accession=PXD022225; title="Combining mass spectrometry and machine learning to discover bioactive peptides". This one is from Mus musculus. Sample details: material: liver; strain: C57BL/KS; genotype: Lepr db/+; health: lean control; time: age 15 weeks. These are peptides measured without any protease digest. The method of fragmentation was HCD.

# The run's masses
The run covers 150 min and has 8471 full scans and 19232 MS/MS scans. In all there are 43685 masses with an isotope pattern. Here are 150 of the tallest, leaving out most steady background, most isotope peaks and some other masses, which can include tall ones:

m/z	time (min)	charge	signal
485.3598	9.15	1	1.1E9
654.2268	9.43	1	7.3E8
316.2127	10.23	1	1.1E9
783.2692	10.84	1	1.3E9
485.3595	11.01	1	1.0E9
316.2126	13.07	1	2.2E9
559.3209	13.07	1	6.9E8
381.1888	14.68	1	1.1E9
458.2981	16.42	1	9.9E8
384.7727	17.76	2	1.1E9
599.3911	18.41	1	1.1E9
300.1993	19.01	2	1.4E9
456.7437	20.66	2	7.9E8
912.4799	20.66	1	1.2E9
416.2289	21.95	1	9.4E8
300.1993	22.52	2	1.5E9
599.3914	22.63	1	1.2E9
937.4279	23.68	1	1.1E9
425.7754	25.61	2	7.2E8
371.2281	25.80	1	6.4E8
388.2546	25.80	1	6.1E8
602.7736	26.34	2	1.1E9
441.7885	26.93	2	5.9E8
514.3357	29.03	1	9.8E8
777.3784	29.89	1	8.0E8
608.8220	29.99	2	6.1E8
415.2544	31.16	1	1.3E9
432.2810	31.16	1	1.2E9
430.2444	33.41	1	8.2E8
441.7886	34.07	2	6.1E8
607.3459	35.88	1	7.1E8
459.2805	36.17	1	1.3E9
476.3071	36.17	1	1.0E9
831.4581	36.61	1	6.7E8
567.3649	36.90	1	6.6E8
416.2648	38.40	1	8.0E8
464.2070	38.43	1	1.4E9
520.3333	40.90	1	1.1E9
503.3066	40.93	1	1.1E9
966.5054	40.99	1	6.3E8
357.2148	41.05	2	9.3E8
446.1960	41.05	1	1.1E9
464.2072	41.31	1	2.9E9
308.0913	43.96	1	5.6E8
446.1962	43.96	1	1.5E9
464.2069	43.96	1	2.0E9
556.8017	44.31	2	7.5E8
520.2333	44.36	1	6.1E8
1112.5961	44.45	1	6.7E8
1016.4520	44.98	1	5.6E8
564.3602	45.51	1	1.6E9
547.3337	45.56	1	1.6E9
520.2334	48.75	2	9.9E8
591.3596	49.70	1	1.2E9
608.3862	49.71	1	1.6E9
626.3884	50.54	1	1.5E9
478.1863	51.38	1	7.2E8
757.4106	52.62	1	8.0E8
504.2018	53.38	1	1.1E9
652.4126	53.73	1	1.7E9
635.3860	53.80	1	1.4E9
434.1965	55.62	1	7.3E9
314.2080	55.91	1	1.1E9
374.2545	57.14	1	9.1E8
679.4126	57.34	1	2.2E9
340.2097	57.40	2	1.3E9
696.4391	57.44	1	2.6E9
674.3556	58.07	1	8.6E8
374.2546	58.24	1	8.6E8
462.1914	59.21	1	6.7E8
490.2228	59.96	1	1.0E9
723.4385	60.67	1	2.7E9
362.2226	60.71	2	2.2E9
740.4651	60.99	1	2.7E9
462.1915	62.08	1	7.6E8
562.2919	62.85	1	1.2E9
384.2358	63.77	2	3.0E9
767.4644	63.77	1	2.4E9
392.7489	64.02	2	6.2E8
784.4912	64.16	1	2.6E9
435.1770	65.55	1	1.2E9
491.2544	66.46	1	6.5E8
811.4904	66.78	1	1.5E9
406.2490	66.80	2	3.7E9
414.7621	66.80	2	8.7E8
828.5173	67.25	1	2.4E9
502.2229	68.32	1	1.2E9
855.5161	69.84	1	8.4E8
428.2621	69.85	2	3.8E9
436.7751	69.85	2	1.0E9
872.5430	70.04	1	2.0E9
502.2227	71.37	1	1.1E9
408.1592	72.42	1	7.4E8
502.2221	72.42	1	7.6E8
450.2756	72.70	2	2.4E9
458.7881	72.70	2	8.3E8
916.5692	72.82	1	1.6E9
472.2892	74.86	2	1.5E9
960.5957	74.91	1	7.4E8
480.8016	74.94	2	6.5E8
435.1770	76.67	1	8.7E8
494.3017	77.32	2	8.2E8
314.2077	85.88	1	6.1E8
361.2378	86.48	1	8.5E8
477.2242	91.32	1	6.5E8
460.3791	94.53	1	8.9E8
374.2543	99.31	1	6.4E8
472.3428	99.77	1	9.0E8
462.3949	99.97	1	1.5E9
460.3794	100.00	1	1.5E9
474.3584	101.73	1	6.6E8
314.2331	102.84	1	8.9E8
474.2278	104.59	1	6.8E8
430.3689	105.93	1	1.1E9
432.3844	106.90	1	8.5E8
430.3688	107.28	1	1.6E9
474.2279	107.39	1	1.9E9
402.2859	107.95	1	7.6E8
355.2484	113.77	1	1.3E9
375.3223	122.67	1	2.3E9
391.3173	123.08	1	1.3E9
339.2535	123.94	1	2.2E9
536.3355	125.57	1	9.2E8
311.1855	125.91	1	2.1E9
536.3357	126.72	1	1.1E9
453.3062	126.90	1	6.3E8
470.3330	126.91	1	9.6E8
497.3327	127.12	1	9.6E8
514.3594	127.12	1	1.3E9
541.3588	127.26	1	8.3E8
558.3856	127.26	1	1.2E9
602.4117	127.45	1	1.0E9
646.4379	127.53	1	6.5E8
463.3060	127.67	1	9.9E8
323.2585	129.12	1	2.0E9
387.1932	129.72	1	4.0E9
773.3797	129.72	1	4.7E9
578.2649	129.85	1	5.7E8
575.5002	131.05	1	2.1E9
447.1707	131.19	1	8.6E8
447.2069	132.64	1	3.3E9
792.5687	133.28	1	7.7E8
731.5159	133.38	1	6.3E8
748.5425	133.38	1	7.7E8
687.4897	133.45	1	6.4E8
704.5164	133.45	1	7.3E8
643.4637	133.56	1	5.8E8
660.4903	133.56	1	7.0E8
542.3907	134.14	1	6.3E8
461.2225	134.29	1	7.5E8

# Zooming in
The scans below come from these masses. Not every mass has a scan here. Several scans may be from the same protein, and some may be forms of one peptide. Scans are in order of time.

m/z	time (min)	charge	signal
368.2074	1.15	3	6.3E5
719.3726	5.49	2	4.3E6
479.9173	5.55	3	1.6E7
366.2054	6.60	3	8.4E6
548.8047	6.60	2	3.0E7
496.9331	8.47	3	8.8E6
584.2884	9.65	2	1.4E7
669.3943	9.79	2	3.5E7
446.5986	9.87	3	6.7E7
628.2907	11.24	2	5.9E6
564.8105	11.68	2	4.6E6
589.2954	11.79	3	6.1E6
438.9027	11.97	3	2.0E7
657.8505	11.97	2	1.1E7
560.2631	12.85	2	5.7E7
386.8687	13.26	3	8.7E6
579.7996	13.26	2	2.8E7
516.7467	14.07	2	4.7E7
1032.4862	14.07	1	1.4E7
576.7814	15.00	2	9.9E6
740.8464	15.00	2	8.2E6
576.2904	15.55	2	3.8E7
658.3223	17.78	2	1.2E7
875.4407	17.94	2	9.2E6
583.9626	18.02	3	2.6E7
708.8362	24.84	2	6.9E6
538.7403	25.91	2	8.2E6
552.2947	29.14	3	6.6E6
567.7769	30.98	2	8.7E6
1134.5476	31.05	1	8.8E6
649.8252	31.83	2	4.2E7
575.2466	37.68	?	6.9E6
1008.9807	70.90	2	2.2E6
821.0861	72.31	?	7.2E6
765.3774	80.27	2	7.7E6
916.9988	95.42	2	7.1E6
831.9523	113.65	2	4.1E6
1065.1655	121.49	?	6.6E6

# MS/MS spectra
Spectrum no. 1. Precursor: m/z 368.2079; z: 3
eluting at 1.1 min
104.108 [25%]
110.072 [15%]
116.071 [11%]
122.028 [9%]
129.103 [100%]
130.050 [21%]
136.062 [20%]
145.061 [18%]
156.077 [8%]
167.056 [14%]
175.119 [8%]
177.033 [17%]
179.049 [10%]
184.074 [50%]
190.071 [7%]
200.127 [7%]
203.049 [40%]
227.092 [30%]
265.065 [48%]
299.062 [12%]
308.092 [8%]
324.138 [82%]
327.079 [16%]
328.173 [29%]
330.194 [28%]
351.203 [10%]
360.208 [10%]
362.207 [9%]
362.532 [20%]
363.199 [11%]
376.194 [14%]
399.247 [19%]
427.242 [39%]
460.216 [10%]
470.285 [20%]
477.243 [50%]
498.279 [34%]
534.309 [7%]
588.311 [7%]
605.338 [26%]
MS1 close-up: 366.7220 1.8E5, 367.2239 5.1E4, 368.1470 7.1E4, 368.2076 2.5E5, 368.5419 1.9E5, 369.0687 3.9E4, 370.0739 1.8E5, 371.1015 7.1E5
Peak assignments: 376.194 (y3 +SRN) | 477.243 (y4 +T) | 605.338 (y5 +K) | 328.173 (b3 +RGN) | 427.242 (b4 +V) | 498.279 (b5 +A) | 460.216 (y4-NH3) | 588.311 (y5-NH3) | 156.077 (b3-NH3^2) | 399.247 (a4) | 470.285 (a5) | 362.207 (precursor-H2O^3) | 362.532 (precursor-NH3^3)
Possible sequences:
- RGNVAKTSRN, probability 99%

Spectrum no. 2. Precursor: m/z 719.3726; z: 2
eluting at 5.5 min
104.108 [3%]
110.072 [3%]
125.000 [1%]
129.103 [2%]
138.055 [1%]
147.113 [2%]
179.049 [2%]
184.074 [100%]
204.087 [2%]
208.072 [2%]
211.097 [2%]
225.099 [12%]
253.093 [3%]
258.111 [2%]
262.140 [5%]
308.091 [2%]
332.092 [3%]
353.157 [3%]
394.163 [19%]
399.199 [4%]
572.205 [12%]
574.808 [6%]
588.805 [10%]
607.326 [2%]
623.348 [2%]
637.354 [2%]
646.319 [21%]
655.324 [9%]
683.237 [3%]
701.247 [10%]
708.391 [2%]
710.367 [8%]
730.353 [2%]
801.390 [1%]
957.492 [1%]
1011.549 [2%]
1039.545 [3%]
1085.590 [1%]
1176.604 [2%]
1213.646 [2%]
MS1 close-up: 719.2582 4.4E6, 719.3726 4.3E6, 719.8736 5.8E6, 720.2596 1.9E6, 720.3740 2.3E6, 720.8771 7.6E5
Peak assignments: 147.113 (y1 +K) | 262.140 (y2 +D) | 399.199 (y3 +H) | 730.353 (y6 +PSF) | 801.390 (y7 +A) | 957.492 (y8 +R) | 1085.590 (y9 +K) | 1213.646 (y10 +Q) | 607.326 (y10^2) | 225.099 (b2 +SH) | 353.157 (b3 +Q) | 637.354 (b5 +KR) | 708.391 (b6 +A) | 1039.545 (b9 +PSF) | 1176.604 (b10 +H) | 588.805 (b10^2) | 646.319 (b11^2 +D) | 129.103 (y1-H2O) | 1011.549 (a9) | 710.367 (precursor-H2O^2) | 110.072 (imm H)
Possible sequences:
- SHQKRAPSFHDK, probability 99%

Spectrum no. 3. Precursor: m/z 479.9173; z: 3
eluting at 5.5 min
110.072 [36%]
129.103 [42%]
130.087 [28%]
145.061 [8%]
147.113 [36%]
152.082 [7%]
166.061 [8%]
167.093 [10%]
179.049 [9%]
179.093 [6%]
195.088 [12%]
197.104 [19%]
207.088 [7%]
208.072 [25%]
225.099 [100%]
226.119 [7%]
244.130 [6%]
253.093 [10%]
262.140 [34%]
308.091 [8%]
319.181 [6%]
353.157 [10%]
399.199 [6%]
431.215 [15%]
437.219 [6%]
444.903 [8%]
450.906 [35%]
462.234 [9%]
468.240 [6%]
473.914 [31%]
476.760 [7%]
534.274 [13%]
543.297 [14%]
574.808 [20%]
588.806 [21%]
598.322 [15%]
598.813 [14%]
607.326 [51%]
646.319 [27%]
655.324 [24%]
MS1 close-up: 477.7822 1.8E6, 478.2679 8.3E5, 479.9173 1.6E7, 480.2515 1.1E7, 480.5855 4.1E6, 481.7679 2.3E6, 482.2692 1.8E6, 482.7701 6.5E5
Same neutral mass as scan 2, in a different charge state and at about the same time. Shared peaks include scan 2's b2, b3, b10^2, b11^2, y1, y2, y3 and y10^2.
Peak assignments: 147.113 (y1 +K) | 262.140 (y2 +D) | 399.199 (y3 +H) | 543.297 (y9^2) | 607.326 (y10^2 +Q) | 450.906 (y11^3 +H) | 225.099 (b2 +SH) | 353.157 (b3 +Q) | 319.181 (b5^2 +KR) | 588.806 (b10^2) | 646.319 (b11^2 +D) | 129.103 (y1-H2O) | 130.087 (y1-NH3) | 244.130 (y2-H2O) | 598.322 (y10-H2O^2) | 598.813 (y10-NH3^2) | 207.088 (b2-H2O) | 197.104 (a2) | 473.914 (precursor-H2O^3) | 253.093 (internal HD) | 110.072 (imm H)
Possible sequences:
- SHQKRAPSFHDK, probability 99%

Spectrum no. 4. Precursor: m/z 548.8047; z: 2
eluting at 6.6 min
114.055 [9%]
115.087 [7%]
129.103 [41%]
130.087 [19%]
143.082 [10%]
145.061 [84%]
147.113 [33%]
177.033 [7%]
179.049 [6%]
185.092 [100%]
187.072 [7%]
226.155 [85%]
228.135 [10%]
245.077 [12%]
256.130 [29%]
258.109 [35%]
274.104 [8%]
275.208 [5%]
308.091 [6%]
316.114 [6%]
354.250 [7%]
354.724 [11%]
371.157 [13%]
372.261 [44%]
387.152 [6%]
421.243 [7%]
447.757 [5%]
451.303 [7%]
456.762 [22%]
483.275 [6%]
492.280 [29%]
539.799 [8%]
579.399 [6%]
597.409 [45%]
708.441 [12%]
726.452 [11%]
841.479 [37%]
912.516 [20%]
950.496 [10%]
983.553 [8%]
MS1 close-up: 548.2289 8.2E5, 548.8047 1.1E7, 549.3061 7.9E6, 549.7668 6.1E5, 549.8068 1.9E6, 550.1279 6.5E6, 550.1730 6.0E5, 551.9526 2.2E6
Peak assignments: 147.113 (y1 +K) | 275.208 (y2 +K) | 372.261 (y3 +P) | 597.409 (y5 +PK) | 726.452 (y6 +E) | 841.479 (y7 +D) | 421.243 (y7^2) | 912.516 (y8 +A) | 456.762 (y8^2) | 983.553 (y9 +A) | 492.280 (y9^2) | 114.055 (b1 +(+42.01)-A) | 185.092 (b2 +A) | 256.130 (b3 +A) | 371.157 (b4 +D) | 950.496 (b9) | 129.103 (y1-H2O) | 130.087 (y1-NH3) | 354.250 (y3-H2O) | 708.441 (y6-H2O) | 354.724 (y6-H2O^2) | 447.757 (y8-H2O^2) | 483.275 (y9-H2O^2) | 228.135 (a3) | 539.799 (precursor-H2O^2) | 115.087 (internal AA-CO) | 143.082 (internal AA) | 187.072 (internal AD) | 226.155 (internal PK) | 245.077 (internal DE) | 258.109 (internal AAD) | 316.114 (internal ADE) | 387.152 (internal AADE) | 451.303 (internal PKPK)
Possible sequences:
- (+42.01)-AAADEPKPKK, probability 99%

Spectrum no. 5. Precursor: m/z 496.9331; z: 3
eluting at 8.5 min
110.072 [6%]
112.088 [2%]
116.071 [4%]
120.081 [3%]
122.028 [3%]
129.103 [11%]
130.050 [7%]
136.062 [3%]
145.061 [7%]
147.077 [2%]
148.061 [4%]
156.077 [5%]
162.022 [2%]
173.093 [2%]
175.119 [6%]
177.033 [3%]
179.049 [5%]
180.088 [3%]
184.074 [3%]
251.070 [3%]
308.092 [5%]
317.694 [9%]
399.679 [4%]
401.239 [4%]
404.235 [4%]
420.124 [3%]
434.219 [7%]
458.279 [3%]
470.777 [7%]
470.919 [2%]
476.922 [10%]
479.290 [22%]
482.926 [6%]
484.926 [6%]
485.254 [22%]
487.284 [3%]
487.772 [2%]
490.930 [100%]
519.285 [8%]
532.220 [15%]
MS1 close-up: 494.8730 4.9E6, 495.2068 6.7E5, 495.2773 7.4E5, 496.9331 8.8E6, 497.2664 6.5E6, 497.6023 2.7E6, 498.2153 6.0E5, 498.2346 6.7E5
Peak assignments: 175.119 (y1 +R) | 401.239 (y7^2) | 479.290 (y8^2 +R) | 532.220 (b4) | 470.777 (y8-NH3^2) | 490.930 (precursor-H2O^3) | 145.061 (internal SG) | 112.088 (imm R-NH3)
Possible sequences:
- MERDRRISGVNR, probability 90%

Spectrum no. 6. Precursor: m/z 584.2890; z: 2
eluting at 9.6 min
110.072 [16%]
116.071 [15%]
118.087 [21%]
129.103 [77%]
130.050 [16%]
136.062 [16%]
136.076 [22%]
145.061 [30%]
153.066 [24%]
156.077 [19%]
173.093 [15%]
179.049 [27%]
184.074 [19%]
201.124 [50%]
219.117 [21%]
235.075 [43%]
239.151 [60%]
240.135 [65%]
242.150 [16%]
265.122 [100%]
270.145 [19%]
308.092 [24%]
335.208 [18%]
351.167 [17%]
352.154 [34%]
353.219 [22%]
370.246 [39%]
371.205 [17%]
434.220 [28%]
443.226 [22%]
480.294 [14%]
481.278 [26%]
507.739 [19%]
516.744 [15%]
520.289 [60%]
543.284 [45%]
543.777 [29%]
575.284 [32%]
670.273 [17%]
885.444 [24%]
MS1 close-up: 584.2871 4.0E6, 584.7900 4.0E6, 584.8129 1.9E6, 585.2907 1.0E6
Peak assignments: 118.087 (y1 +V) | 265.122 (y2 +M(+15.99)) | 352.154 (y3 +S) | 670.273 (y7) | 370.246 (b3 +QKL) | 201.124 (y2-CH4SO) | 239.151 (b2-H2O) | 240.135 (b2-NH3) | 353.219 (b3-NH3) | 480.294 (b4-H2O) | 481.278 (b4-NH3) | 885.444 (b9-H2O) | 443.226 (b9-H2O^2) | 516.744 (b10-H2O^2) | 575.284 (precursor-H2O^2) | 145.061 (internal GS) | 235.075 (internal SM(+15.99)) | 242.150 (internal LQ)
Possible sequences:
- QKLQGSSSSM(+15.99)V, probability 99%

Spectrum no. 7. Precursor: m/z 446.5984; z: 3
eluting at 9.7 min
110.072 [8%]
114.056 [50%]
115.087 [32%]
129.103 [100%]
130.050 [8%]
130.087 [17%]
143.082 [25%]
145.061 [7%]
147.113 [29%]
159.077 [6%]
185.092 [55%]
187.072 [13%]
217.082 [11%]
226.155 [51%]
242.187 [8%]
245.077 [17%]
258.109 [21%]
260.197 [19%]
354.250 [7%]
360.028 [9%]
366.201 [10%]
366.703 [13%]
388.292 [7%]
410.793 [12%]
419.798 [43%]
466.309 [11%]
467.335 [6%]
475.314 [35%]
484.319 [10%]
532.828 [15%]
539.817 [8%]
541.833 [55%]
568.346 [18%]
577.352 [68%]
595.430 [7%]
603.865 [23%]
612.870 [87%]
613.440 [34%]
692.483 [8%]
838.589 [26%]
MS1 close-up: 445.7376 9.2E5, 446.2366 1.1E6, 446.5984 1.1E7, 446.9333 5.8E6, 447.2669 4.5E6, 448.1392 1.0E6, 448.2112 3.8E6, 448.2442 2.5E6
Compared with scan 4, this peptide measures about 241.18 Da heavier. The peaks in common include that scan's b1, b2 and y1. Shifted by that mass, divided by the ion's charge: that scan's y3 to 613.440 (y5 here), y5 to 838.589 (y7 here), y7^2 to 541.833 (y9^2 here), y8^2 to 577.352 (y10^2 here), y9^2 to 612.870 (y11^2 here).
Peak assignments: 147.113 (y1 +K) | 260.197 (y2 +L) | 388.292 (y3 +K) | 613.440 (y5 +PK) | 838.589 (y7 +PK) | 419.798 (y7^2) | 484.319 (y8^2 +E) | 541.833 (y9^2 +D) | 577.352 (y10^2 +A) | 612.870 (y11^2 +A) | 114.056 (b1 +(+42.01)-A) | 185.092 (b2 +A) | 129.103 (y1-H2O) | 130.087 (y1-NH3) | 242.187 (y2-H2O) | 475.314 (y8-H2O^2) | 532.828 (y9-H2O^2) | 568.346 (y10-H2O^2) | 603.865 (y11-H2O^2) | 115.087 (internal AA-CO) | 143.082 (internal AA) | 159.077 (internal AD-CO) | 187.072 (internal AD) | 217.082 (internal DE-CO) | 226.155 (internal PK) | 245.077 (internal DE) | 258.109 (internal AAD) | 354.250 (internal KPK) | 467.335 (internal PKKL) | 692.483 (internal PKPKKL)
Possible sequences:
- (+42.01)-AAADEPKPKKLK, probability 99%

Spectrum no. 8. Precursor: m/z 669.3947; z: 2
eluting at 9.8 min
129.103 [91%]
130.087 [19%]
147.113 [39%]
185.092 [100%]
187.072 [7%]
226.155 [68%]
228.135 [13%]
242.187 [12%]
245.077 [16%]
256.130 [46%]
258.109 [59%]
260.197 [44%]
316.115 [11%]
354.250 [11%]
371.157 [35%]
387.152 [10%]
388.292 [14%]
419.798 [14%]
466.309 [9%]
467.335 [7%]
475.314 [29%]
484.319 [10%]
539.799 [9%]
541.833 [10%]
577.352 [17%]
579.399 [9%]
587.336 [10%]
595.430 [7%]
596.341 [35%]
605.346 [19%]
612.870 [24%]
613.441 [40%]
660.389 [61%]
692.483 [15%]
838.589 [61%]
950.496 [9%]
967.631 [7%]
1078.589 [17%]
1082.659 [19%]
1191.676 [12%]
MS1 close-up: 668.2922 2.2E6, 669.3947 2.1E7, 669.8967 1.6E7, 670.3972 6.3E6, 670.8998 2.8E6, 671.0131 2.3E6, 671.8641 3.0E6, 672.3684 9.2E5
Same neutral mass as scan 7, at another charge and at about the same time. Shared peaks include scan 7's y3, y5, y7, y7^2, y8^2, y9^2, y10^2 and y11^2.
Peak assignments: 147.113 (y1 +K) | 260.197 (y2 +L) | 388.292 (y3 +K) | 613.441 (y5 +PK) | 838.589 (y7 +PK) | 419.798 (y7^2) | 967.631 (y8 +E) | 484.319 (y8^2) | 1082.659 (y9 +D) | 541.833 (y9^2) | 577.352 (y10^2 +A) | 612.870 (y11^2 +A) | 185.092 (b2 +(+42.01)-AA) | 256.130 (b3 +A) | 371.157 (b4 +D) | 950.496 (b9) | 1078.589 (b10 +K) | 539.799 (b10^2) | 1191.676 (b11 +L) | 596.341 (b11^2) | 129.103 (y1-H2O) | 130.087 (y1-NH3) | 242.187 (y2-H2O) | 475.314 (y8-H2O^2) | 587.336 (b11-H2O^2) | 228.135 (a3) | 660.389 (precursor-H2O^2) | 187.072 (internal AD) | 226.155 (internal PK) | 245.077 (internal DE) | 258.109 (internal AAD) | 316.115 (internal ADE) | 354.250 (internal KPK) | 387.152 (internal AADE) | 467.335 (internal PKKL) | 579.399 (internal PKPKK) | 692.483 (internal PKPKKL)
Possible sequences:
- (+42.01)-AAADEPKPKKLK, probability 99%

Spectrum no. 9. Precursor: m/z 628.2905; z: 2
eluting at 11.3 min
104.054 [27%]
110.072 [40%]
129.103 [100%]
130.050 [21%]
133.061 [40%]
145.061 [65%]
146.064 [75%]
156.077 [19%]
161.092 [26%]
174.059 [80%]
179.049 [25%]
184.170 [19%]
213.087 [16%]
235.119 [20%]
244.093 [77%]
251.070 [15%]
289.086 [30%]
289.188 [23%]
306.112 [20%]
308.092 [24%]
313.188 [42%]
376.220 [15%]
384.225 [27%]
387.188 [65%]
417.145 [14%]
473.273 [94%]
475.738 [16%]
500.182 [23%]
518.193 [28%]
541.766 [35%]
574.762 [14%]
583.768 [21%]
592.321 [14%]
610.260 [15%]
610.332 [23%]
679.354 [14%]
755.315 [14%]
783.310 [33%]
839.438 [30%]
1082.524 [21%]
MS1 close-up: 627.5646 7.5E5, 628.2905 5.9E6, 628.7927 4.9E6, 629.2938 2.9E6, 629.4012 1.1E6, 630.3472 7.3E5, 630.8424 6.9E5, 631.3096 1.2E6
Peak assignments: 161.092 (y2 +AA) | 289.188 (y3 +K) | 376.220 (y4 +S) | 473.273 (y5 +P) | 610.332 (y6 +H) | 839.438 (y8 +TQ) | 1082.524 (y10 +DQ) | 541.766 (y10^2) | 174.059 (b1 +(+42.01)-M) | 289.086 (b2 +D) | 417.145 (b3 +Q) | 518.193 (b4 +T) | 783.310 (b6 +QH) | 583.768 (b10^2) | 592.321 (y6-H2O) | 475.738 (y9-NH3^2) | 500.182 (b4-H2O) | 574.762 (b10-H2O^2) | 146.064 (a1) | 755.315 (a6) | 235.119 (internal HP) | 244.093 (internal DQ) | 313.188 (internal PSK) | 384.225 (internal PSKA) | 104.054 (imm M) | 110.072 (imm H)
Possible sequences:
- (+42.01)-MDQTQHPSKAA, probability 99%

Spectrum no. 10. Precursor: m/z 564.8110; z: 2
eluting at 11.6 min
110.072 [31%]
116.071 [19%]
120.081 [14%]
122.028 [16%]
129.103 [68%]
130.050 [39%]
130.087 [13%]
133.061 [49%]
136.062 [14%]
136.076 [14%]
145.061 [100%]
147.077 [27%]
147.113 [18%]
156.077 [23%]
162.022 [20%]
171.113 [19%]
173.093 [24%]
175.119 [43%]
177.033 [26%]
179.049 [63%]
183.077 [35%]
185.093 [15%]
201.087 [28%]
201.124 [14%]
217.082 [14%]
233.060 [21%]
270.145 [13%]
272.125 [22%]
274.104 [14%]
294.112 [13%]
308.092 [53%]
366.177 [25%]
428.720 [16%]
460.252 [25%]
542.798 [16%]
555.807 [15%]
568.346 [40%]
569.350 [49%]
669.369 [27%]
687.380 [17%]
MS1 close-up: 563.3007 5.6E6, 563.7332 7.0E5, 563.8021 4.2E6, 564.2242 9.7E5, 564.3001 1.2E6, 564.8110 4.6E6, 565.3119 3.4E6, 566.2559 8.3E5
Peak assignments: 175.119 (y1 +R) | 460.252 (y4 +PST) | 687.380 (y6 +VQ) | 185.093 (b2 +(+42.01)-AA) | 669.369 (b6) | 555.807 (precursor-H2O^2)
Possible sequences:
- (+42.01)-AATRVQPSTR, probability 90%

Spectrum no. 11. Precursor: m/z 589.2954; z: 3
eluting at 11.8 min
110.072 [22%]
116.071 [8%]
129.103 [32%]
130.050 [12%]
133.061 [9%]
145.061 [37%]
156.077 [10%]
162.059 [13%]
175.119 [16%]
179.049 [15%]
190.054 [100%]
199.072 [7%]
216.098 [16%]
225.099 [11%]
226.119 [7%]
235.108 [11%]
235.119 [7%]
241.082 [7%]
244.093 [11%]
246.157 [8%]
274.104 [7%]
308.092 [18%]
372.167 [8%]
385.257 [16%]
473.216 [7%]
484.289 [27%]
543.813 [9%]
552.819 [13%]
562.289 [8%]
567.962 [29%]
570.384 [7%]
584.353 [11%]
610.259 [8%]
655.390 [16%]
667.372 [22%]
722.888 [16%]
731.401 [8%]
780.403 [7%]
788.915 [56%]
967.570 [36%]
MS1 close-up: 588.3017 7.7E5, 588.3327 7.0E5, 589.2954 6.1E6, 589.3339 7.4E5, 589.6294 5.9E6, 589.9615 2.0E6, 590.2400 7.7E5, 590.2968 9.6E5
Peak assignments: 175.119 (y1 +R) | 385.257 (y3 +PL) | 584.353 (y5 +AQ) | 655.390 (y6 +A) | 967.570 (y9 +PSK) | 484.289 (y9^2) | 552.819 (y10^2 +H) | 667.372 (y12^2 +TQ) | 731.401 (y13^2 +Q) | 788.915 (y14^2 +D) | 190.054 (b1 +(+42.01)-M(+15.99)) | 543.813 (y10-H2O^2) | 722.888 (y13-NH3^2) | 780.403 (y14-NH3^2) | 241.082 (b2-CH4SO) | 162.059 (a1) | 567.962 (precursor-CH4SO^3) | 216.098 (internal DQ-CO) | 226.119 (internal QP) | 235.119 (internal HP) | 244.093 (internal DQ) | 110.072 (imm H)
Possible sequences:
- (+42.01)-M(+15.99)DQTQHPSKAAQPLR, probability 99%

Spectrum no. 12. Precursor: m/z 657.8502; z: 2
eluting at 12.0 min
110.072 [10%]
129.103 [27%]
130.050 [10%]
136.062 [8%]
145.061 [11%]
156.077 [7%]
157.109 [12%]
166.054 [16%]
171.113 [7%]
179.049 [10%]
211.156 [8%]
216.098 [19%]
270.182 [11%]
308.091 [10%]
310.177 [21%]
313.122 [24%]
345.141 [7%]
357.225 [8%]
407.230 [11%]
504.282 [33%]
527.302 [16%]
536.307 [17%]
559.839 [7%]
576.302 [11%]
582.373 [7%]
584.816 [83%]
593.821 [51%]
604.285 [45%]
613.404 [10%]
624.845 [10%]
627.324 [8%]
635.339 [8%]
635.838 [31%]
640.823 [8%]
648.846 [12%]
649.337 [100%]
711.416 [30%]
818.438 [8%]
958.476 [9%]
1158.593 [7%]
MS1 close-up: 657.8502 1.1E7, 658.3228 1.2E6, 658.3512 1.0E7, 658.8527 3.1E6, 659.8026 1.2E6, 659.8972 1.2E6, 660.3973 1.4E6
Peak assignments: 604.285 (y4) | 958.476 (y7 +PKE) | 1158.593 (y9 +VT) | 357.225 (b3 +RVT) | 582.373 (b5 +PK) | 711.416 (b6 +E) | 527.302 (b8^2 +WR) | 584.816 (b9^2 +D) | 130.050 (y1-NH3) | 576.302 (b9-NH3^2) | 648.846 (precursor-H2O^2) | 649.337 (precursor-NH3^2)
Possible sequences:
- RVTPKEWRDQ, probability 99%

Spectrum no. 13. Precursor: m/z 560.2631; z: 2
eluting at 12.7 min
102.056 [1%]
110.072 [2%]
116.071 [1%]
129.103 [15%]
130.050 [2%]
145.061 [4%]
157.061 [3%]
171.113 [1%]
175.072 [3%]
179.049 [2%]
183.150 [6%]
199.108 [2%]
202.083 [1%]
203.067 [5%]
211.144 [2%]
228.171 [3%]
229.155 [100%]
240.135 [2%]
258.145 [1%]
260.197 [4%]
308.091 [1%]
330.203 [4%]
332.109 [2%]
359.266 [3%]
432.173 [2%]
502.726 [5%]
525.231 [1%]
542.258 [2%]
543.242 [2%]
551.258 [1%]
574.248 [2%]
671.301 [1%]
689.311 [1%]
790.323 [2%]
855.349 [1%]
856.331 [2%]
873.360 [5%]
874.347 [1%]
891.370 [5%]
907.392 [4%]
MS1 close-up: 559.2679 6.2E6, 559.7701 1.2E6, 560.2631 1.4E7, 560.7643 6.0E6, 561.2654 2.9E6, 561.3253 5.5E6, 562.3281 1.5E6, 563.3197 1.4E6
Peak assignments: 229.155 (y2 +PL) | 330.203 (y3 +T) | 203.067 (b2 +SD) | 332.109 (b3 +E) | 574.248 (b5 +KN) | 790.323 (b7 +SE) | 891.370 (b8 +T) | 211.144 (y2-H2O) | 873.360 (b8-H2O) | 874.347 (b8-NH3) | 175.072 (a2) | 551.258 (precursor-H2O^2) | 171.113 (internal TP-CO) | 199.108 (internal TP) | 202.083 (internal NS) | 240.135 (internal EK-H2O) | 258.145 (internal EK) | 432.173 (internal NSET) | 102.056 (imm E)
Possible sequences:
- SDEKNSETPL, probability 99%

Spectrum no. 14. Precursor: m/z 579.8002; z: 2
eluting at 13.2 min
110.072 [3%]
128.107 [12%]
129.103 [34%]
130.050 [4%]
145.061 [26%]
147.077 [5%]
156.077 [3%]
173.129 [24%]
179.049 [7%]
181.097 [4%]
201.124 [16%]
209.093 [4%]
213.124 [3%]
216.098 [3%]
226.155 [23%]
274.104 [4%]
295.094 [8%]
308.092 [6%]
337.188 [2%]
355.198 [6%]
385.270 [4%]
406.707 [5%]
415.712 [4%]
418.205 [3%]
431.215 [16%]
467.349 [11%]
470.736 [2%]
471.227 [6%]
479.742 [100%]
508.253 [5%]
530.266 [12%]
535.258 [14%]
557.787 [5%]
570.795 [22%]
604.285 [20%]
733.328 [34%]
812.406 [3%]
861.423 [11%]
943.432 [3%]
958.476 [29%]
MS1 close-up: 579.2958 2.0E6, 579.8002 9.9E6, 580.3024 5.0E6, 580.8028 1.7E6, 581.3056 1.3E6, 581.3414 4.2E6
Compared with scan 12, the neutral mass is about 156.10 Da lighter. The peaks in common include that scan's y4 and y7. Moved by the same mass: scan 12's b3 to 201.124 (b2 here).
Peak assignments: 147.077 (y1 +Q) | 418.205 (y3 +RD) | 604.285 (y4 +W) | 733.328 (y5 +E) | 861.423 (y6 +K) | 431.215 (y6^2) | 958.476 (y7 +P) | 479.742 (y7^2) | 530.266 (y8^2 +T) | 201.124 (b2 +VT) | 130.050 (y1-NH3) | 470.736 (y7-H2O^2) | 471.227 (y7-NH3^2) | 173.129 (a2) | 570.795 (precursor-H2O^2) | 226.155 (internal PK) | 337.188 (internal PKE-H2O) | 355.198 (internal PKE) | 812.406 (internal PKEWRD)
Possible sequences:
- VTPKEWRDQ, probability 99%

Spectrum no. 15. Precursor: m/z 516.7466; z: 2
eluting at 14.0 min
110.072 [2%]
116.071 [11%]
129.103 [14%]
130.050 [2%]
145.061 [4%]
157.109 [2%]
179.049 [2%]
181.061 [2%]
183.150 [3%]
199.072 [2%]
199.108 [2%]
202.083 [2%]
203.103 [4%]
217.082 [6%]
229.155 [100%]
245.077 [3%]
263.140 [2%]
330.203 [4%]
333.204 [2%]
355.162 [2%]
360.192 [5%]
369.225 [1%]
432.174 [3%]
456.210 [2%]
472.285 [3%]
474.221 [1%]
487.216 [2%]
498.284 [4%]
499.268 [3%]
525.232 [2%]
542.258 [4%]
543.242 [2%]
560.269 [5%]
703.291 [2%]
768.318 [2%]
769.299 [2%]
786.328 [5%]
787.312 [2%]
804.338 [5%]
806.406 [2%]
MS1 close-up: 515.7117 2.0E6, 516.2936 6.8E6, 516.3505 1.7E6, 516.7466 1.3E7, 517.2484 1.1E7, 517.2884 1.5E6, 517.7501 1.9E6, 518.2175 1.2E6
Against scan 13, this peptide measures about 87.03 Da lighter. The peaks in common include that scan's y2 and y3. Shifted by that mass: that scan's b3 to 245.077 (b2 here), b5 to 487.216 (b4 here), b7 to 703.291 (b6 here), b8 to 804.338 (b7 here).
Peak assignments: 229.155 (y2 +PL) | 330.203 (y3 +T) | 245.077 (b2 +DE) | 487.216 (b4 +KN) | 703.291 (b6 +SE) | 804.338 (b7 +T) | 355.162 (b3-H2O) | 786.328 (b7-H2O) | 787.312 (b7-NH3) | 217.082 (a2) | 199.108 (internal TP) | 202.083 (internal NS) | 432.174 (internal NSET)
Possible sequences:
- DEKNSETPL, probability 95%

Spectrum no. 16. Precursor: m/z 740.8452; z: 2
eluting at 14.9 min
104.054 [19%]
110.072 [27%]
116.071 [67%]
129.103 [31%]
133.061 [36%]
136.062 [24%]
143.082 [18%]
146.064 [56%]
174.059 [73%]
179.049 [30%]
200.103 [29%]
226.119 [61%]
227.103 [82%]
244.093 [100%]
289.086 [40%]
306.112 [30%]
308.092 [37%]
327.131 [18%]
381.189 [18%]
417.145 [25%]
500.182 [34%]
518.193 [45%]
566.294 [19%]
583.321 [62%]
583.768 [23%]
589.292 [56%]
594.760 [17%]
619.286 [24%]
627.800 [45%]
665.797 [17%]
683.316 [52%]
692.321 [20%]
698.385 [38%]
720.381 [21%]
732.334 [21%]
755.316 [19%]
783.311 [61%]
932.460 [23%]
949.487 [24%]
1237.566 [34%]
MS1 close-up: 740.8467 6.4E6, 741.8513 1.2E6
Against scan 9, this peptide measures about 225.11 Da heavier. Shared peaks include that scan's b1, b2, b3, b4, b6 and b10^2. Moved by the same mass: that scan's y5 to 698.385 (y7 here).
Peak assignments: 116.071 (y1 +P) | 698.385 (y7) | 174.059 (b1 +(+42.01)-M) | 289.086 (b2 +D) | 417.145 (b3 +Q) | 518.193 (b4 +T) | 783.311 (b6 +QH) | 583.768 (b10^2) | 1237.566 (b11 +A) | 619.286 (b11^2) | 683.316 (b12^2 +Q) | 226.119 (y2-H2O) | 227.103 (y2-NH3) | 583.321 (y6-H2O) | 500.182 (b4-H2O) | 146.064 (a1) | 755.316 (a6) | 732.334 (precursor-NH3^2) | 143.082 (internal AA) | 200.103 (internal AQ) | 244.093 (internal DQ) | 104.054 (imm M) | 110.072 (imm H)
Possible sequences:
- (+42.01)-MDQTQHPSKAAQP, probability 99%

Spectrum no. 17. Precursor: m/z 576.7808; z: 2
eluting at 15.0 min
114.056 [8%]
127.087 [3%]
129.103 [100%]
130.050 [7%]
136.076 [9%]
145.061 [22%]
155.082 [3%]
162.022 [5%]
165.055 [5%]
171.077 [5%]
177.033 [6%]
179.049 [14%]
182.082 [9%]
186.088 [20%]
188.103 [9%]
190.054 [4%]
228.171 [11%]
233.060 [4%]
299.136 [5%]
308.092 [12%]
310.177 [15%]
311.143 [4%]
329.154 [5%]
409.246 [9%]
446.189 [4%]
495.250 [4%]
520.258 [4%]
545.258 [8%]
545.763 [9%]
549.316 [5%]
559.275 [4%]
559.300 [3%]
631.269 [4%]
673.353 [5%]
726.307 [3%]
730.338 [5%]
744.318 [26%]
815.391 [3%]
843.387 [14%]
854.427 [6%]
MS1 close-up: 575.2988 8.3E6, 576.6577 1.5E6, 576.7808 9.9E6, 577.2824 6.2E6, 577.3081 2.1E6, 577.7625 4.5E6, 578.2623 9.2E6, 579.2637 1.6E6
Peak assignments: 182.082 (y1 +Y) | 310.177 (y2 +K) | 409.246 (y3 +V) | 854.427 (y7) | 520.258 (y9^2 +GQ) | 114.056 (b1 +(+42.01)-A) | 171.077 (b2 +G) | 299.136 (b3 +Q) | 744.318 (b7) | 843.387 (b8 +V) | 726.307 (b7-H2O) | 815.391 (a8) | 446.189 (internal SDKD) | 136.076 (imm Y)
Possible sequences:
- (+42.01)-AGQSDKDVKY, probability 99%

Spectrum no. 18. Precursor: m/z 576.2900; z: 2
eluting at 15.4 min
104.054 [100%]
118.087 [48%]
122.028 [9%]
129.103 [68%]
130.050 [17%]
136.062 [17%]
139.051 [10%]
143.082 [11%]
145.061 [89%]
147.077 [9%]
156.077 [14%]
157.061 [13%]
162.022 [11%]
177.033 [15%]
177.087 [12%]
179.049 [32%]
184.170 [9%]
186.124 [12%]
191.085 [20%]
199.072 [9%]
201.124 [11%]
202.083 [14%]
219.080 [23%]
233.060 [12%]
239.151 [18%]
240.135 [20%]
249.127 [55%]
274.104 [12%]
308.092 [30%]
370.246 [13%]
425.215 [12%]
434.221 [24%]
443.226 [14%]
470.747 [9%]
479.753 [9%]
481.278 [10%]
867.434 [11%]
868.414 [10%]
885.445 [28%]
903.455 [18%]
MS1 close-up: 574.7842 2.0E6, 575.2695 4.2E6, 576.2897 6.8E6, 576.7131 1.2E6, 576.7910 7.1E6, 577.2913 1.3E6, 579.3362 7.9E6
Relative to scan 6, this peptide measures about 16.00 Da lighter. Shared peaks include that scan's b3 and y1. Shifted by that mass: that scan's y2 to 249.127.
Peak assignments: 118.087 (y1 +V) | 249.127 (y2 +M) | 370.246 (b3 +QKL) | 903.455 (b9) | 239.151 (b2-H2O) | 240.135 (b2-NH3) | 481.278 (b4-NH3) | 885.445 (b9-H2O) | 443.226 (b9-H2O^2) | 104.054 (imm M)
Possible sequences:
- QKLQGSSSSMV, probability 90%

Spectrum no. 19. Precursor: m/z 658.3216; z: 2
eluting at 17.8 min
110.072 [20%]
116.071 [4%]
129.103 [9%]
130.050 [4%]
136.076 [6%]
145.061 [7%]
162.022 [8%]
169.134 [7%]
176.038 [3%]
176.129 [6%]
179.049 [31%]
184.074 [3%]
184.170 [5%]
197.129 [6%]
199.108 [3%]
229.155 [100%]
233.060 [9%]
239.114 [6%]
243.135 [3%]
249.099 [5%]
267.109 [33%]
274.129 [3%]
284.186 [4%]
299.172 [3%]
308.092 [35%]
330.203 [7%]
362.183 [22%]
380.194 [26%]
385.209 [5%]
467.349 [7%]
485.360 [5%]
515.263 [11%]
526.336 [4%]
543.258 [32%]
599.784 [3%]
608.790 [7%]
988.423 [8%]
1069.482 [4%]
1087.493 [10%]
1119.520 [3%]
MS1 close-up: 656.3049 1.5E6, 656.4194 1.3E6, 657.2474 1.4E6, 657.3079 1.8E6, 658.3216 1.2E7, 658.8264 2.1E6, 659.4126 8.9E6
Compared with scan 13, the neutral mass is about 196.12 Da heavier. The peaks in common include that scan's y2 and y3. Moved by the same mass: scan 13's b8 to 1087.493 (b10 here).
Peak assignments: 229.155 (y2 +PL) | 330.203 (y3 +T) | 1119.520 (y10) | 608.790 (y11^2 +P) | 197.129 (b2 +VP) | 1087.493 (b10) | 599.784 (y11-H2O^2) | 1069.482 (b10-H2O) | 169.134 (a2)
Possible sequences:
- VPSDEKNSETPL, probability 90%

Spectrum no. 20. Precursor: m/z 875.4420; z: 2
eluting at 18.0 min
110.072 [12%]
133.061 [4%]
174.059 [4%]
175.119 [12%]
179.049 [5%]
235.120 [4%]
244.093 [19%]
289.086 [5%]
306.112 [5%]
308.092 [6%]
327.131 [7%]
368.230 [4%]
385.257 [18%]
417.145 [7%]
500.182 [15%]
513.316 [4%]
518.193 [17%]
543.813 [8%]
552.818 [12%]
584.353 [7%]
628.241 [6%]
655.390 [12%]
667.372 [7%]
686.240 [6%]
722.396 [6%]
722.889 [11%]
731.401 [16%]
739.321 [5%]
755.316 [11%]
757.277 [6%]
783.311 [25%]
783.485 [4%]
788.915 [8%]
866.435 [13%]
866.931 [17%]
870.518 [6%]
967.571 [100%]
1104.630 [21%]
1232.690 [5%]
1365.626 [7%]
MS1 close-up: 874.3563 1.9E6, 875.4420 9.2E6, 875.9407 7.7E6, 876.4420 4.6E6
Relative to scan 11, the neutral mass is about 15.99 Da lighter. The peaks in common include that scan's y3, y5, y6, y9, y10^2, y12^2, y13^2 and y14^2. Moved by the same mass: that scan's b1 to 174.059.
Peak assignments: 175.119 (y1 +R) | 385.257 (y3 +PL) | 513.316 (y4 +Q) | 584.353 (y5 +A) | 655.390 (y6 +A) | 783.485 (y7 +K) | 870.518 (y8 +S) | 967.571 (y9 +P) | 1104.630 (y10 +H) | 552.818 (y10^2) | 1232.690 (y11 +Q) | 667.372 (y12^2 +T) | 731.401 (y13^2 +Q) | 788.915 (y14^2 +D) | 174.059 (b1 +(+42.01)-M) | 289.086 (b2 +D) | 417.145 (b3 +Q) | 518.193 (b4 +T) | 783.311 (b6 +QH) | 1365.626 (b12) | 368.230 (y3-NH3) | 543.813 (y10-H2O^2) | 722.396 (y13-H2O^2) | 722.889 (y13-NH3^2) | 500.182 (b4-H2O) | 628.241 (b5-H2O) | 755.316 (a6) | 866.435 (precursor-H2O^2) | 866.931 (precursor-NH3^2) | 235.120 (internal HP) | 244.093 (internal DQ) | 110.072 (imm H)
Possible sequences:
- (+42.01)-MDQTQHPSKAAQPLR, probability 99%

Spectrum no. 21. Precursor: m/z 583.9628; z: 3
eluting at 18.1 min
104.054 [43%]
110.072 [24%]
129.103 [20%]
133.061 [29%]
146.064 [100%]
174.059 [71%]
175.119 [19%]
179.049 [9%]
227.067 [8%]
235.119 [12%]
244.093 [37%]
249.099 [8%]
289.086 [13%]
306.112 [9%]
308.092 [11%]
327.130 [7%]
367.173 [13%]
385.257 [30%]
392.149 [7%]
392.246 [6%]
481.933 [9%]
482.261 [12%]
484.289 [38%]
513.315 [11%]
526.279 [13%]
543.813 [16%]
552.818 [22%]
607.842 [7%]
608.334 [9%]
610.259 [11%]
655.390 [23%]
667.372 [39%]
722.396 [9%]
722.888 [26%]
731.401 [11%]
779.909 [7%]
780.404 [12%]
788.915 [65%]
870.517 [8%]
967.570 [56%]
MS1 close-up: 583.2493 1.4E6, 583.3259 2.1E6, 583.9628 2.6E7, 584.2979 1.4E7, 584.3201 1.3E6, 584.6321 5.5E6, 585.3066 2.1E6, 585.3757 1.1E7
Same neutral mass as scan 20, at another charge and at about the same time. Recurring here: scan 20's y4, y6, y8, y9, y10^2, y12^2, y13^2 and y14^2.
Peak assignments: 175.119 (y1 +R) | 385.257 (y3 +PL) | 513.315 (y4 +Q) | 655.390 (y6 +AA) | 392.246 (y7^2 +K) | 870.517 (y8 +S) | 967.570 (y9 +P) | 484.289 (y9^2) | 552.818 (y10^2 +H) | 667.372 (y12^2 +TQ) | 731.401 (y13^2 +Q) | 788.915 (y14^2 +D) | 526.279 (y14^3) | 174.059 (b1 +(+42.01)-M) | 289.086 (b2 +D) | 543.813 (y10-H2O^2) | 607.842 (y11-H2O^2) | 608.334 (y11-NH3^2) | 722.396 (y13-H2O^2) | 722.888 (y13-NH3^2) | 779.909 (y14-H2O^2) | 780.404 (y14-NH3^2) | 146.064 (a1) | 235.119 (internal HP) | 244.093 (internal DQ) | 367.173 (internal TQH) | 104.054 (imm M) | 110.072 (imm H)
Possible sequences:
- (+42.01)-MDQTQHPSKAAQPLR, probability 99%

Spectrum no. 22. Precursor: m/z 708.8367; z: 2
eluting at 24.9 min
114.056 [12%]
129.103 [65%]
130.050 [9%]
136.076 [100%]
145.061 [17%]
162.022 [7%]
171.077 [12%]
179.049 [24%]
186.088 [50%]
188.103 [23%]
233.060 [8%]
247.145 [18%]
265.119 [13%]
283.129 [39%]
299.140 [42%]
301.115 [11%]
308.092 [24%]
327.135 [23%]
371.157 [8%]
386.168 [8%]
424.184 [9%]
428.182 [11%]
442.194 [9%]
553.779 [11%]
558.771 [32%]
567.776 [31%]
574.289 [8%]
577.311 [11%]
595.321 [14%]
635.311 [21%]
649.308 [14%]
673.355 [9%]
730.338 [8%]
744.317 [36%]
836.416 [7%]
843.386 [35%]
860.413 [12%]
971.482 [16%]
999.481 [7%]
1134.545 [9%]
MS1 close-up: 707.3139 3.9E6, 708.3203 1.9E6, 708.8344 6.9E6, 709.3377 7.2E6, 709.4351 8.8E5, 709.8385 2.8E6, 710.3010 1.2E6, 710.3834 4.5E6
Compared with scan 17, the neutral mass is about 264.11 Da heavier. Shared peaks include scan 17's b1, b2, b7 and b8. Moved by the same mass: that scan's y2 to 574.289 (y4 here), y3 to 673.355 (y5 here).
Peak assignments: 283.129 (y2 +YT) | 574.289 (y4 +KY) | 673.355 (y5 +V) | 114.056 (b1 +(+42.01)-A) | 171.077 (b2 +G) | 386.168 (b4 +QS) | 744.317 (b7 +DKD) | 843.386 (b8 +V) | 971.482 (b9 +K) | 1134.545 (b10 +Y) | 567.776 (b10^2) | 649.308 (b11^2 +Y) | 265.119 (y2-H2O) | 428.182 (y3-H2O) | 558.771 (b10-H2O^2) | 186.088 (internal GQ) | 299.140 (internal YY-CO) | 327.135 (internal YY) | 136.076 (imm Y)
Possible sequences:
- (+42.01)-AGQSDKDVKYYT, probability 99%

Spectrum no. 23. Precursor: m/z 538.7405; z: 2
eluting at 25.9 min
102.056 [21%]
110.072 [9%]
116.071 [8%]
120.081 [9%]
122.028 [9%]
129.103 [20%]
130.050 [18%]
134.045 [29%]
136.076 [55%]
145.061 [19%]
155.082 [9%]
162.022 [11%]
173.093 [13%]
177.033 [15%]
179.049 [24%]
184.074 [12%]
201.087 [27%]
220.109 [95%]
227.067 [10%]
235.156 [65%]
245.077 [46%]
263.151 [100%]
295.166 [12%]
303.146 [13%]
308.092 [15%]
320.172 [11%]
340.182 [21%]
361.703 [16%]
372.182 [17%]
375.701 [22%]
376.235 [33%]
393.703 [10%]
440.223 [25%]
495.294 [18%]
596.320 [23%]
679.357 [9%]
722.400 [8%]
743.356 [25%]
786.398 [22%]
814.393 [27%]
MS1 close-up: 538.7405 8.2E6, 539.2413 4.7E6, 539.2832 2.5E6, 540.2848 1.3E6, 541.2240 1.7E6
Peak assignments: 134.045 (y1 +D) | 320.172 (b2 +YR) | 596.320 (b4 +LY) | 743.356 (b5 +M(+15.99)) | 372.182 (b5^2) | 814.393 (b6 +A) | 245.077 (y2-H2O) | 303.146 (b2-NH3) | 679.357 (b5-CH4SO) | 786.398 (a6) | 102.056 (imm E) | 136.076 (imm Y)
Possible sequences:
- YRLYM(+15.99)AED, probability 90%

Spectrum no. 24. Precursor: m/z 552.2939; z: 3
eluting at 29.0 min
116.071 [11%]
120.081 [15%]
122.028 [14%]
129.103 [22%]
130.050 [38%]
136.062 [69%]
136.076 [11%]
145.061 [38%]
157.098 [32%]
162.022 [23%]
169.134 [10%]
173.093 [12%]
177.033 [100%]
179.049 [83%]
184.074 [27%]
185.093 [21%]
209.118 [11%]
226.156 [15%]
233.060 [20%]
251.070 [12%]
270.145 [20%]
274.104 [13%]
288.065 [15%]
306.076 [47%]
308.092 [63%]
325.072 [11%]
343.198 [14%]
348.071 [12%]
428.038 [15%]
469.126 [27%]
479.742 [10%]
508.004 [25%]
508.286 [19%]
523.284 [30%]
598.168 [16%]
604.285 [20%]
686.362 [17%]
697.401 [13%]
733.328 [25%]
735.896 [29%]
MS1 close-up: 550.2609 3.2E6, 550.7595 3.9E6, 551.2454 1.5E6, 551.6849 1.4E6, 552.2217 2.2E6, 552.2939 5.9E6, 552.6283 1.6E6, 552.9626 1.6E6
Relative to scan 14, the neutral mass is about 496.27 Da heavier. Recurring here: that scan's y4, y5 and y7^2. Shifted by that mass: that scan's b2 to 697.401 (b7 here).
Peak assignments: 604.285 (y4) | 733.328 (y5 +E) | 479.742 (y7^2 +PK) | 686.362 (y11^2) | 735.896 (y12^2 +V) | 523.284 (y13^3 +P) | 185.093 (b2 +SP) | 697.401 (b7) | 130.050 (y1-NH3) | 157.098 (a2)
Possible sequences:
- SPVGRVTPKEWRDQ, probability 90%

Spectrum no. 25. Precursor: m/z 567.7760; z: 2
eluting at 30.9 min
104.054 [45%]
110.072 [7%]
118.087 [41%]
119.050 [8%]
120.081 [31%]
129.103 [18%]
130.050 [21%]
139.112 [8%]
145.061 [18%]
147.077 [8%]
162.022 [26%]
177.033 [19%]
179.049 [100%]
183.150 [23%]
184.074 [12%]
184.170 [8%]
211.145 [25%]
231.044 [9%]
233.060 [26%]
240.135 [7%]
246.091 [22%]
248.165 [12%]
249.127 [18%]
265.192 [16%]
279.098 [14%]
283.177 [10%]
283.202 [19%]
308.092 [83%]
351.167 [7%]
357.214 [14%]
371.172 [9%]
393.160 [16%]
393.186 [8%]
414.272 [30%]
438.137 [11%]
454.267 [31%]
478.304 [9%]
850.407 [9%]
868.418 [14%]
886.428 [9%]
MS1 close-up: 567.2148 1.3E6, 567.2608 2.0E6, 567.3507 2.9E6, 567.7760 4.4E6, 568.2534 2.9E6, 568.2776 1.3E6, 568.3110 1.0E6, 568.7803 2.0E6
Against scan 18, the neutral mass is about 17.03 Da lighter. Shared peaks include that scan's y1 and y2. Shifted by that mass: scan 18's b9 to 886.428.
Peak assignments: 118.087 (y1 +V) | 249.127 (y2 +M) | 240.135 (b2 +(-17.03)-QK) | 886.428 (b9) | 868.418 (b9-H2O) | 104.054 (imm M)
Possible sequences:
- (-17.03)-QKLQGSSSSMV, probability 90%

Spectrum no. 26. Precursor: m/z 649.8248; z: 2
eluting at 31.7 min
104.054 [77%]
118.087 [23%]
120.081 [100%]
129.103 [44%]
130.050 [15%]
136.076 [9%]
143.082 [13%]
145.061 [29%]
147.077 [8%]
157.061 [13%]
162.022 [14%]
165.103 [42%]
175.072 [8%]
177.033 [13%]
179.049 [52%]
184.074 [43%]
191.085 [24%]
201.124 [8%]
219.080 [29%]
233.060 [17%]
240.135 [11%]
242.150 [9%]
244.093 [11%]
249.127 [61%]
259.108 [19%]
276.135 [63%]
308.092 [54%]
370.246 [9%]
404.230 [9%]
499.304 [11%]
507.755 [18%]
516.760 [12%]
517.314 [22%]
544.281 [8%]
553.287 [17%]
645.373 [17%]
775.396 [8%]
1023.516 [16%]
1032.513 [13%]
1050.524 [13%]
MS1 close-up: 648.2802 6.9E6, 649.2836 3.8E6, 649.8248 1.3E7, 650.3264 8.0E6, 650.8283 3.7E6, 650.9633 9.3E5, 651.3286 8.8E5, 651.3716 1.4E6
Compared with scan 18, this peptide measures about 147.07 Da heavier. Recurring here: that scan's y1 and y2. Shifted by that mass: that scan's b3 to 517.314 (b4 here), b9 to 1050.524 (b10 here).
Peak assignments: 118.087 (y1 +V) | 249.127 (y2 +M) | 1023.516 (y10) | 276.135 (b2 +FQ) | 404.230 (b3 +K) | 517.314 (b4 +L) | 645.373 (b5 +Q) | 1050.524 (b10) | 259.108 (b2-NH3) | 499.304 (b4-H2O) | 1032.513 (b10-H2O) | 516.760 (b10-H2O^2) | 145.061 (internal GS) | 147.077 (internal SS-CO) | 157.061 (internal SS-H2O) | 175.072 (internal SS) | 191.085 (internal SM-CO) | 219.080 (internal SM) | 242.150 (internal LQ) | 370.246 (internal QKL) | 104.054 (imm M) | 120.081 (imm F)
Possible sequences:
- FQKLQGSSSSMV, probability 99%

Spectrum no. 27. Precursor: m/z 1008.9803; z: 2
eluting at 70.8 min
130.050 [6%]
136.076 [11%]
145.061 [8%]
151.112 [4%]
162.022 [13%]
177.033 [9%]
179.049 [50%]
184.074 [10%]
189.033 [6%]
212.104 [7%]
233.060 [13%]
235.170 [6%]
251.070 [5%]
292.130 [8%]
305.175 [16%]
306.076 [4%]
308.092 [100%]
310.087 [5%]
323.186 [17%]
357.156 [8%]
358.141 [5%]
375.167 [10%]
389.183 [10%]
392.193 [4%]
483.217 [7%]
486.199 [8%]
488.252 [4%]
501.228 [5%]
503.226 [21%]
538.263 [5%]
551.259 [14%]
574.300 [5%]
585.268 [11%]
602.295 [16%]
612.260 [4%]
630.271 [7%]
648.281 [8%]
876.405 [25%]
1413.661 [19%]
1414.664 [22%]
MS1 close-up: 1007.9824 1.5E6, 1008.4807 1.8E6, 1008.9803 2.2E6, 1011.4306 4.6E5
Peak assignments: no assignments
Possible sequences: unidentified

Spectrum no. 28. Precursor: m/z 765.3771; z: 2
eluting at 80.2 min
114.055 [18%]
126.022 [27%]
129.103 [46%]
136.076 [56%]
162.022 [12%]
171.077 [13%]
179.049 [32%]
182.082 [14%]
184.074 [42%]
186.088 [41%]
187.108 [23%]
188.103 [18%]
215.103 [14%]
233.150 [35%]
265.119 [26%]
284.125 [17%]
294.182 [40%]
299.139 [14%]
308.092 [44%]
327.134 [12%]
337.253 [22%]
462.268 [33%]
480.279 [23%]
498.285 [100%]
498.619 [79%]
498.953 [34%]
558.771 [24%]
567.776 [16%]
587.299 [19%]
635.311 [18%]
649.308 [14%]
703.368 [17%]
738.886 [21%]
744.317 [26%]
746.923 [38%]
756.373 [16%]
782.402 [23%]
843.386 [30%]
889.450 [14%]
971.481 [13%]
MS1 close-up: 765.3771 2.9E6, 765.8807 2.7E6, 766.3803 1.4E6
Against scan 22, the neutral mass is about 113.08 Da heavier. The peaks in common include that scan's b1, b2, b7, b8, b9, b10^2 and b11^2.
Peak assignments: 233.150 (y2 +TL) | 114.055 (b1 +(+42.01)-A) | 171.077 (b2 +G) | 299.139 (b3 +Q) | 744.317 (b7) | 843.386 (b8 +V) | 971.481 (b9 +K) | 567.776 (b10^2 +Y) | 649.308 (b11^2 +Y) | 558.771 (b10-H2O^2) | 756.373 (precursor-H2O^2) | 136.076 (imm Y)
Possible sequences:
- (+42.01)-AGQSDKDVKYYTL, probability 99%

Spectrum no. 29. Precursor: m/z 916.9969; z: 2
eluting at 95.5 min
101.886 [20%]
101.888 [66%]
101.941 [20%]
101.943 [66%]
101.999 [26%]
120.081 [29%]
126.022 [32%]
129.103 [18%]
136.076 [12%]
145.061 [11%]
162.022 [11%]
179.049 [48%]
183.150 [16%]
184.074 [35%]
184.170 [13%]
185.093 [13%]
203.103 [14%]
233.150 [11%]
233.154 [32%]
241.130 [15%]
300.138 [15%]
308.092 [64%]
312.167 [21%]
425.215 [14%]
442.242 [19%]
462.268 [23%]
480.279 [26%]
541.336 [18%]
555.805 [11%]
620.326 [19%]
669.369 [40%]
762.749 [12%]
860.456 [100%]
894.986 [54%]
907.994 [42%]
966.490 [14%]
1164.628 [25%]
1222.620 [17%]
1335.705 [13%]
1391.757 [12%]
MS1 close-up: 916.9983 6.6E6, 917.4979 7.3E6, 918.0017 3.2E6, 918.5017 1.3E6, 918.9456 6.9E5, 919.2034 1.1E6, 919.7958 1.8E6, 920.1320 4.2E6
Relative to scan 10, the neutral mass is about 704.37 Da heavier. Shared peaks include that scan's b2 and b6. Shifted by that mass: scan 10's y4 to 1164.628 (y10 here), y6 to 1391.757 (y12 here).
Peak assignments: 233.150 (y2 +TL) | 1164.628 (y10) | 1391.757 (y12 +VQ) | 185.093 (b2 +(+42.01)-AA) | 442.242 (b4 +TR) | 669.369 (b6 +VQ) | 555.805 (b10^2) | 620.326 (b11^2 +E) | 425.215 (b4-NH3) | 1222.620 (b11-NH3) | 1335.705 (b12-NH3) | 907.994 (precursor-H2O^2) | 120.081 (imm F)
Possible sequences:
- (+42.01)-AATRVQPSTREIFTTL, probability 90%

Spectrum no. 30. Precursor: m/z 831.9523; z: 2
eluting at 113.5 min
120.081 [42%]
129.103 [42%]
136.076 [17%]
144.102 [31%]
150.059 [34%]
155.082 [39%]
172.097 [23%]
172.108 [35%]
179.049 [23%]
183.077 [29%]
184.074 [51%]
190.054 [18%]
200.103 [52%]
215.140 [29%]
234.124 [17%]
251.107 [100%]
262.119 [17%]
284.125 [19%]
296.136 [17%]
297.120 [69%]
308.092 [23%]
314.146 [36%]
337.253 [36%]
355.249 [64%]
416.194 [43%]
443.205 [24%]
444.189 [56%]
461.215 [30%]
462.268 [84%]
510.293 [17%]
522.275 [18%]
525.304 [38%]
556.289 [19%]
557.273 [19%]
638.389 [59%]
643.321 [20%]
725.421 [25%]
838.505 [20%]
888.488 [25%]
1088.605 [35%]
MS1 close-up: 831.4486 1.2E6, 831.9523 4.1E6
Peak assignments: 262.119 (y2 +GW) | 638.389 (b6) | 838.505 (b8 +IS) | 136.076 (imm Y)
Possible sequences:
- PVTAIRISYTGELGW, probability 55%

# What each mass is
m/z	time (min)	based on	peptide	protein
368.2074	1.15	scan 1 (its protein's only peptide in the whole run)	RGNVAKTSRN	Serp1 (rests on one peptide)
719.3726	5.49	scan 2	SHQKRAPSFHDK	Cox7b
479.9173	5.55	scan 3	SHQKRAPSFHDK	Cox7b
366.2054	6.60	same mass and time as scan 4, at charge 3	(+42.01)-AAADEPKPKK	Adk
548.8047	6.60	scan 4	(+42.01)-AAADEPKPKK	Adk
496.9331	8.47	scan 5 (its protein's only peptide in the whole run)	MERDRRISGVNR	Ndufa1 (rests on one peptide)
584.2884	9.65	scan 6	QKLQGSSSSM(+15.99)V	Golt1a
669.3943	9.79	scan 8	(+42.01)-AAADEPKPKKLK	Adk
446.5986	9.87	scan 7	(+42.01)-AAADEPKPKKLK	Adk
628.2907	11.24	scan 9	(+42.01)-MDQTQHPSKAA	Slco1b2
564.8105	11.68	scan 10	(+42.01)-AATRVQPSTR	Aldh16a1
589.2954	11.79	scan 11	(+42.01)-M(+15.99)DQTQHPSKAAQPLR	Slco1b2
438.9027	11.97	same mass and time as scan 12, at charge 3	RVTPKEWRDQ	Cox7b
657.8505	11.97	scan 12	RVTPKEWRDQ	Cox7b
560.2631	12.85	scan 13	SDEKNSETPL	Slco1b2
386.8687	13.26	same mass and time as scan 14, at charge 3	VTPKEWRDQ	Cox7b
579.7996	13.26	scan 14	VTPKEWRDQ	Cox7b
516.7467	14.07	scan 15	DEKNSETPL	Slco1b2
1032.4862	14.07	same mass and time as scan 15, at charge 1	DEKNSETPL	Slco1b2
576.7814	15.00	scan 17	(+42.01)-AGQSDKDVKY	Cyb5a
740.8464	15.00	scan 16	(+42.01)-MDQTQHPSKAAQP	Slco1b2
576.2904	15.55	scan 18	QKLQGSSSSMV	Golt1a
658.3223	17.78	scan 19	VPSDEKNSETPL	Slco1b2
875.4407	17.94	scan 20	(+42.01)-MDQTQHPSKAAQPLR	Slco1b2
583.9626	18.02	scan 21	(+42.01)-MDQTQHPSKAAQPLR	Slco1b2
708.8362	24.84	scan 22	(+42.01)-AGQSDKDVKYYT	Cyb5a
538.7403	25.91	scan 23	YRLYM(+15.99)AED	Cyb5a
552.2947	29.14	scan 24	SPVGRVTPKEWRDQ	Cox7b
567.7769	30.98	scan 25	(-17.03)-QKLQGSSSSMV	Golt1a
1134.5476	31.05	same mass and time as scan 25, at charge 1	(-17.03)-QKLQGSSSSMV	Golt1a
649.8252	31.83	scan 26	FQKLQGSSSSMV	Golt1a
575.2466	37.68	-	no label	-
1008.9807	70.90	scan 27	no label	-
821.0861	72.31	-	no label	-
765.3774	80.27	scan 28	(+42.01)-AGQSDKDVKYYTL	Cyb5a
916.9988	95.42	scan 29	(+42.01)-AATRVQPSTREIFTTL	Aldh16a1
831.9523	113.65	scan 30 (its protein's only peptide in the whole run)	PVTAIRISYTGELGW (uncertain)	Dmgdh, if the peptide is right (rests on one peptide)
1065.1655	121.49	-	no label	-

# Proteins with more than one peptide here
- Scans 2, 3, 12, 14 and 24: 4 peptides of Cytochrome c oxidase subunit 7B, mitochondrial (Cox7b, P56393). These scans cover residues 25-36 and 67-80 of its 80 residues.
- Scans 4, 7 and 8: 2 peptides of Adenosine kinase (Adk, P55264). These scans cover residues 2-13 of its 361 residues.
- Scans 6, 18, 25 and 26: 2 peptides of Vesicle transport protein GOT1A (Golt1a, Q9DCQ3). These scans cover residues 122-133 of its 133 residues.
- Scans 9, 11, 13, 15, 16, 19, 20 and 21: 6 peptides of Solute carrier organic anion transporter family member 1B2 (Slco1b2, Q9JJL3). These scans cover residues 1-15 and 678-689 of its 689 residues.
- Scans 10 and 29: 2 peptides of Aldehyde dehydrogenase family 16 member A1 (Aldh16a1, Q571I9). These scans cover residues 2-17 of its 802 residues.
- Scans 17, 22, 23 and 28: 4 peptides of Cytochrome b5 (Cyb5a, P56395). These scans cover residues 2-14 and 127-134 of its 134 residues.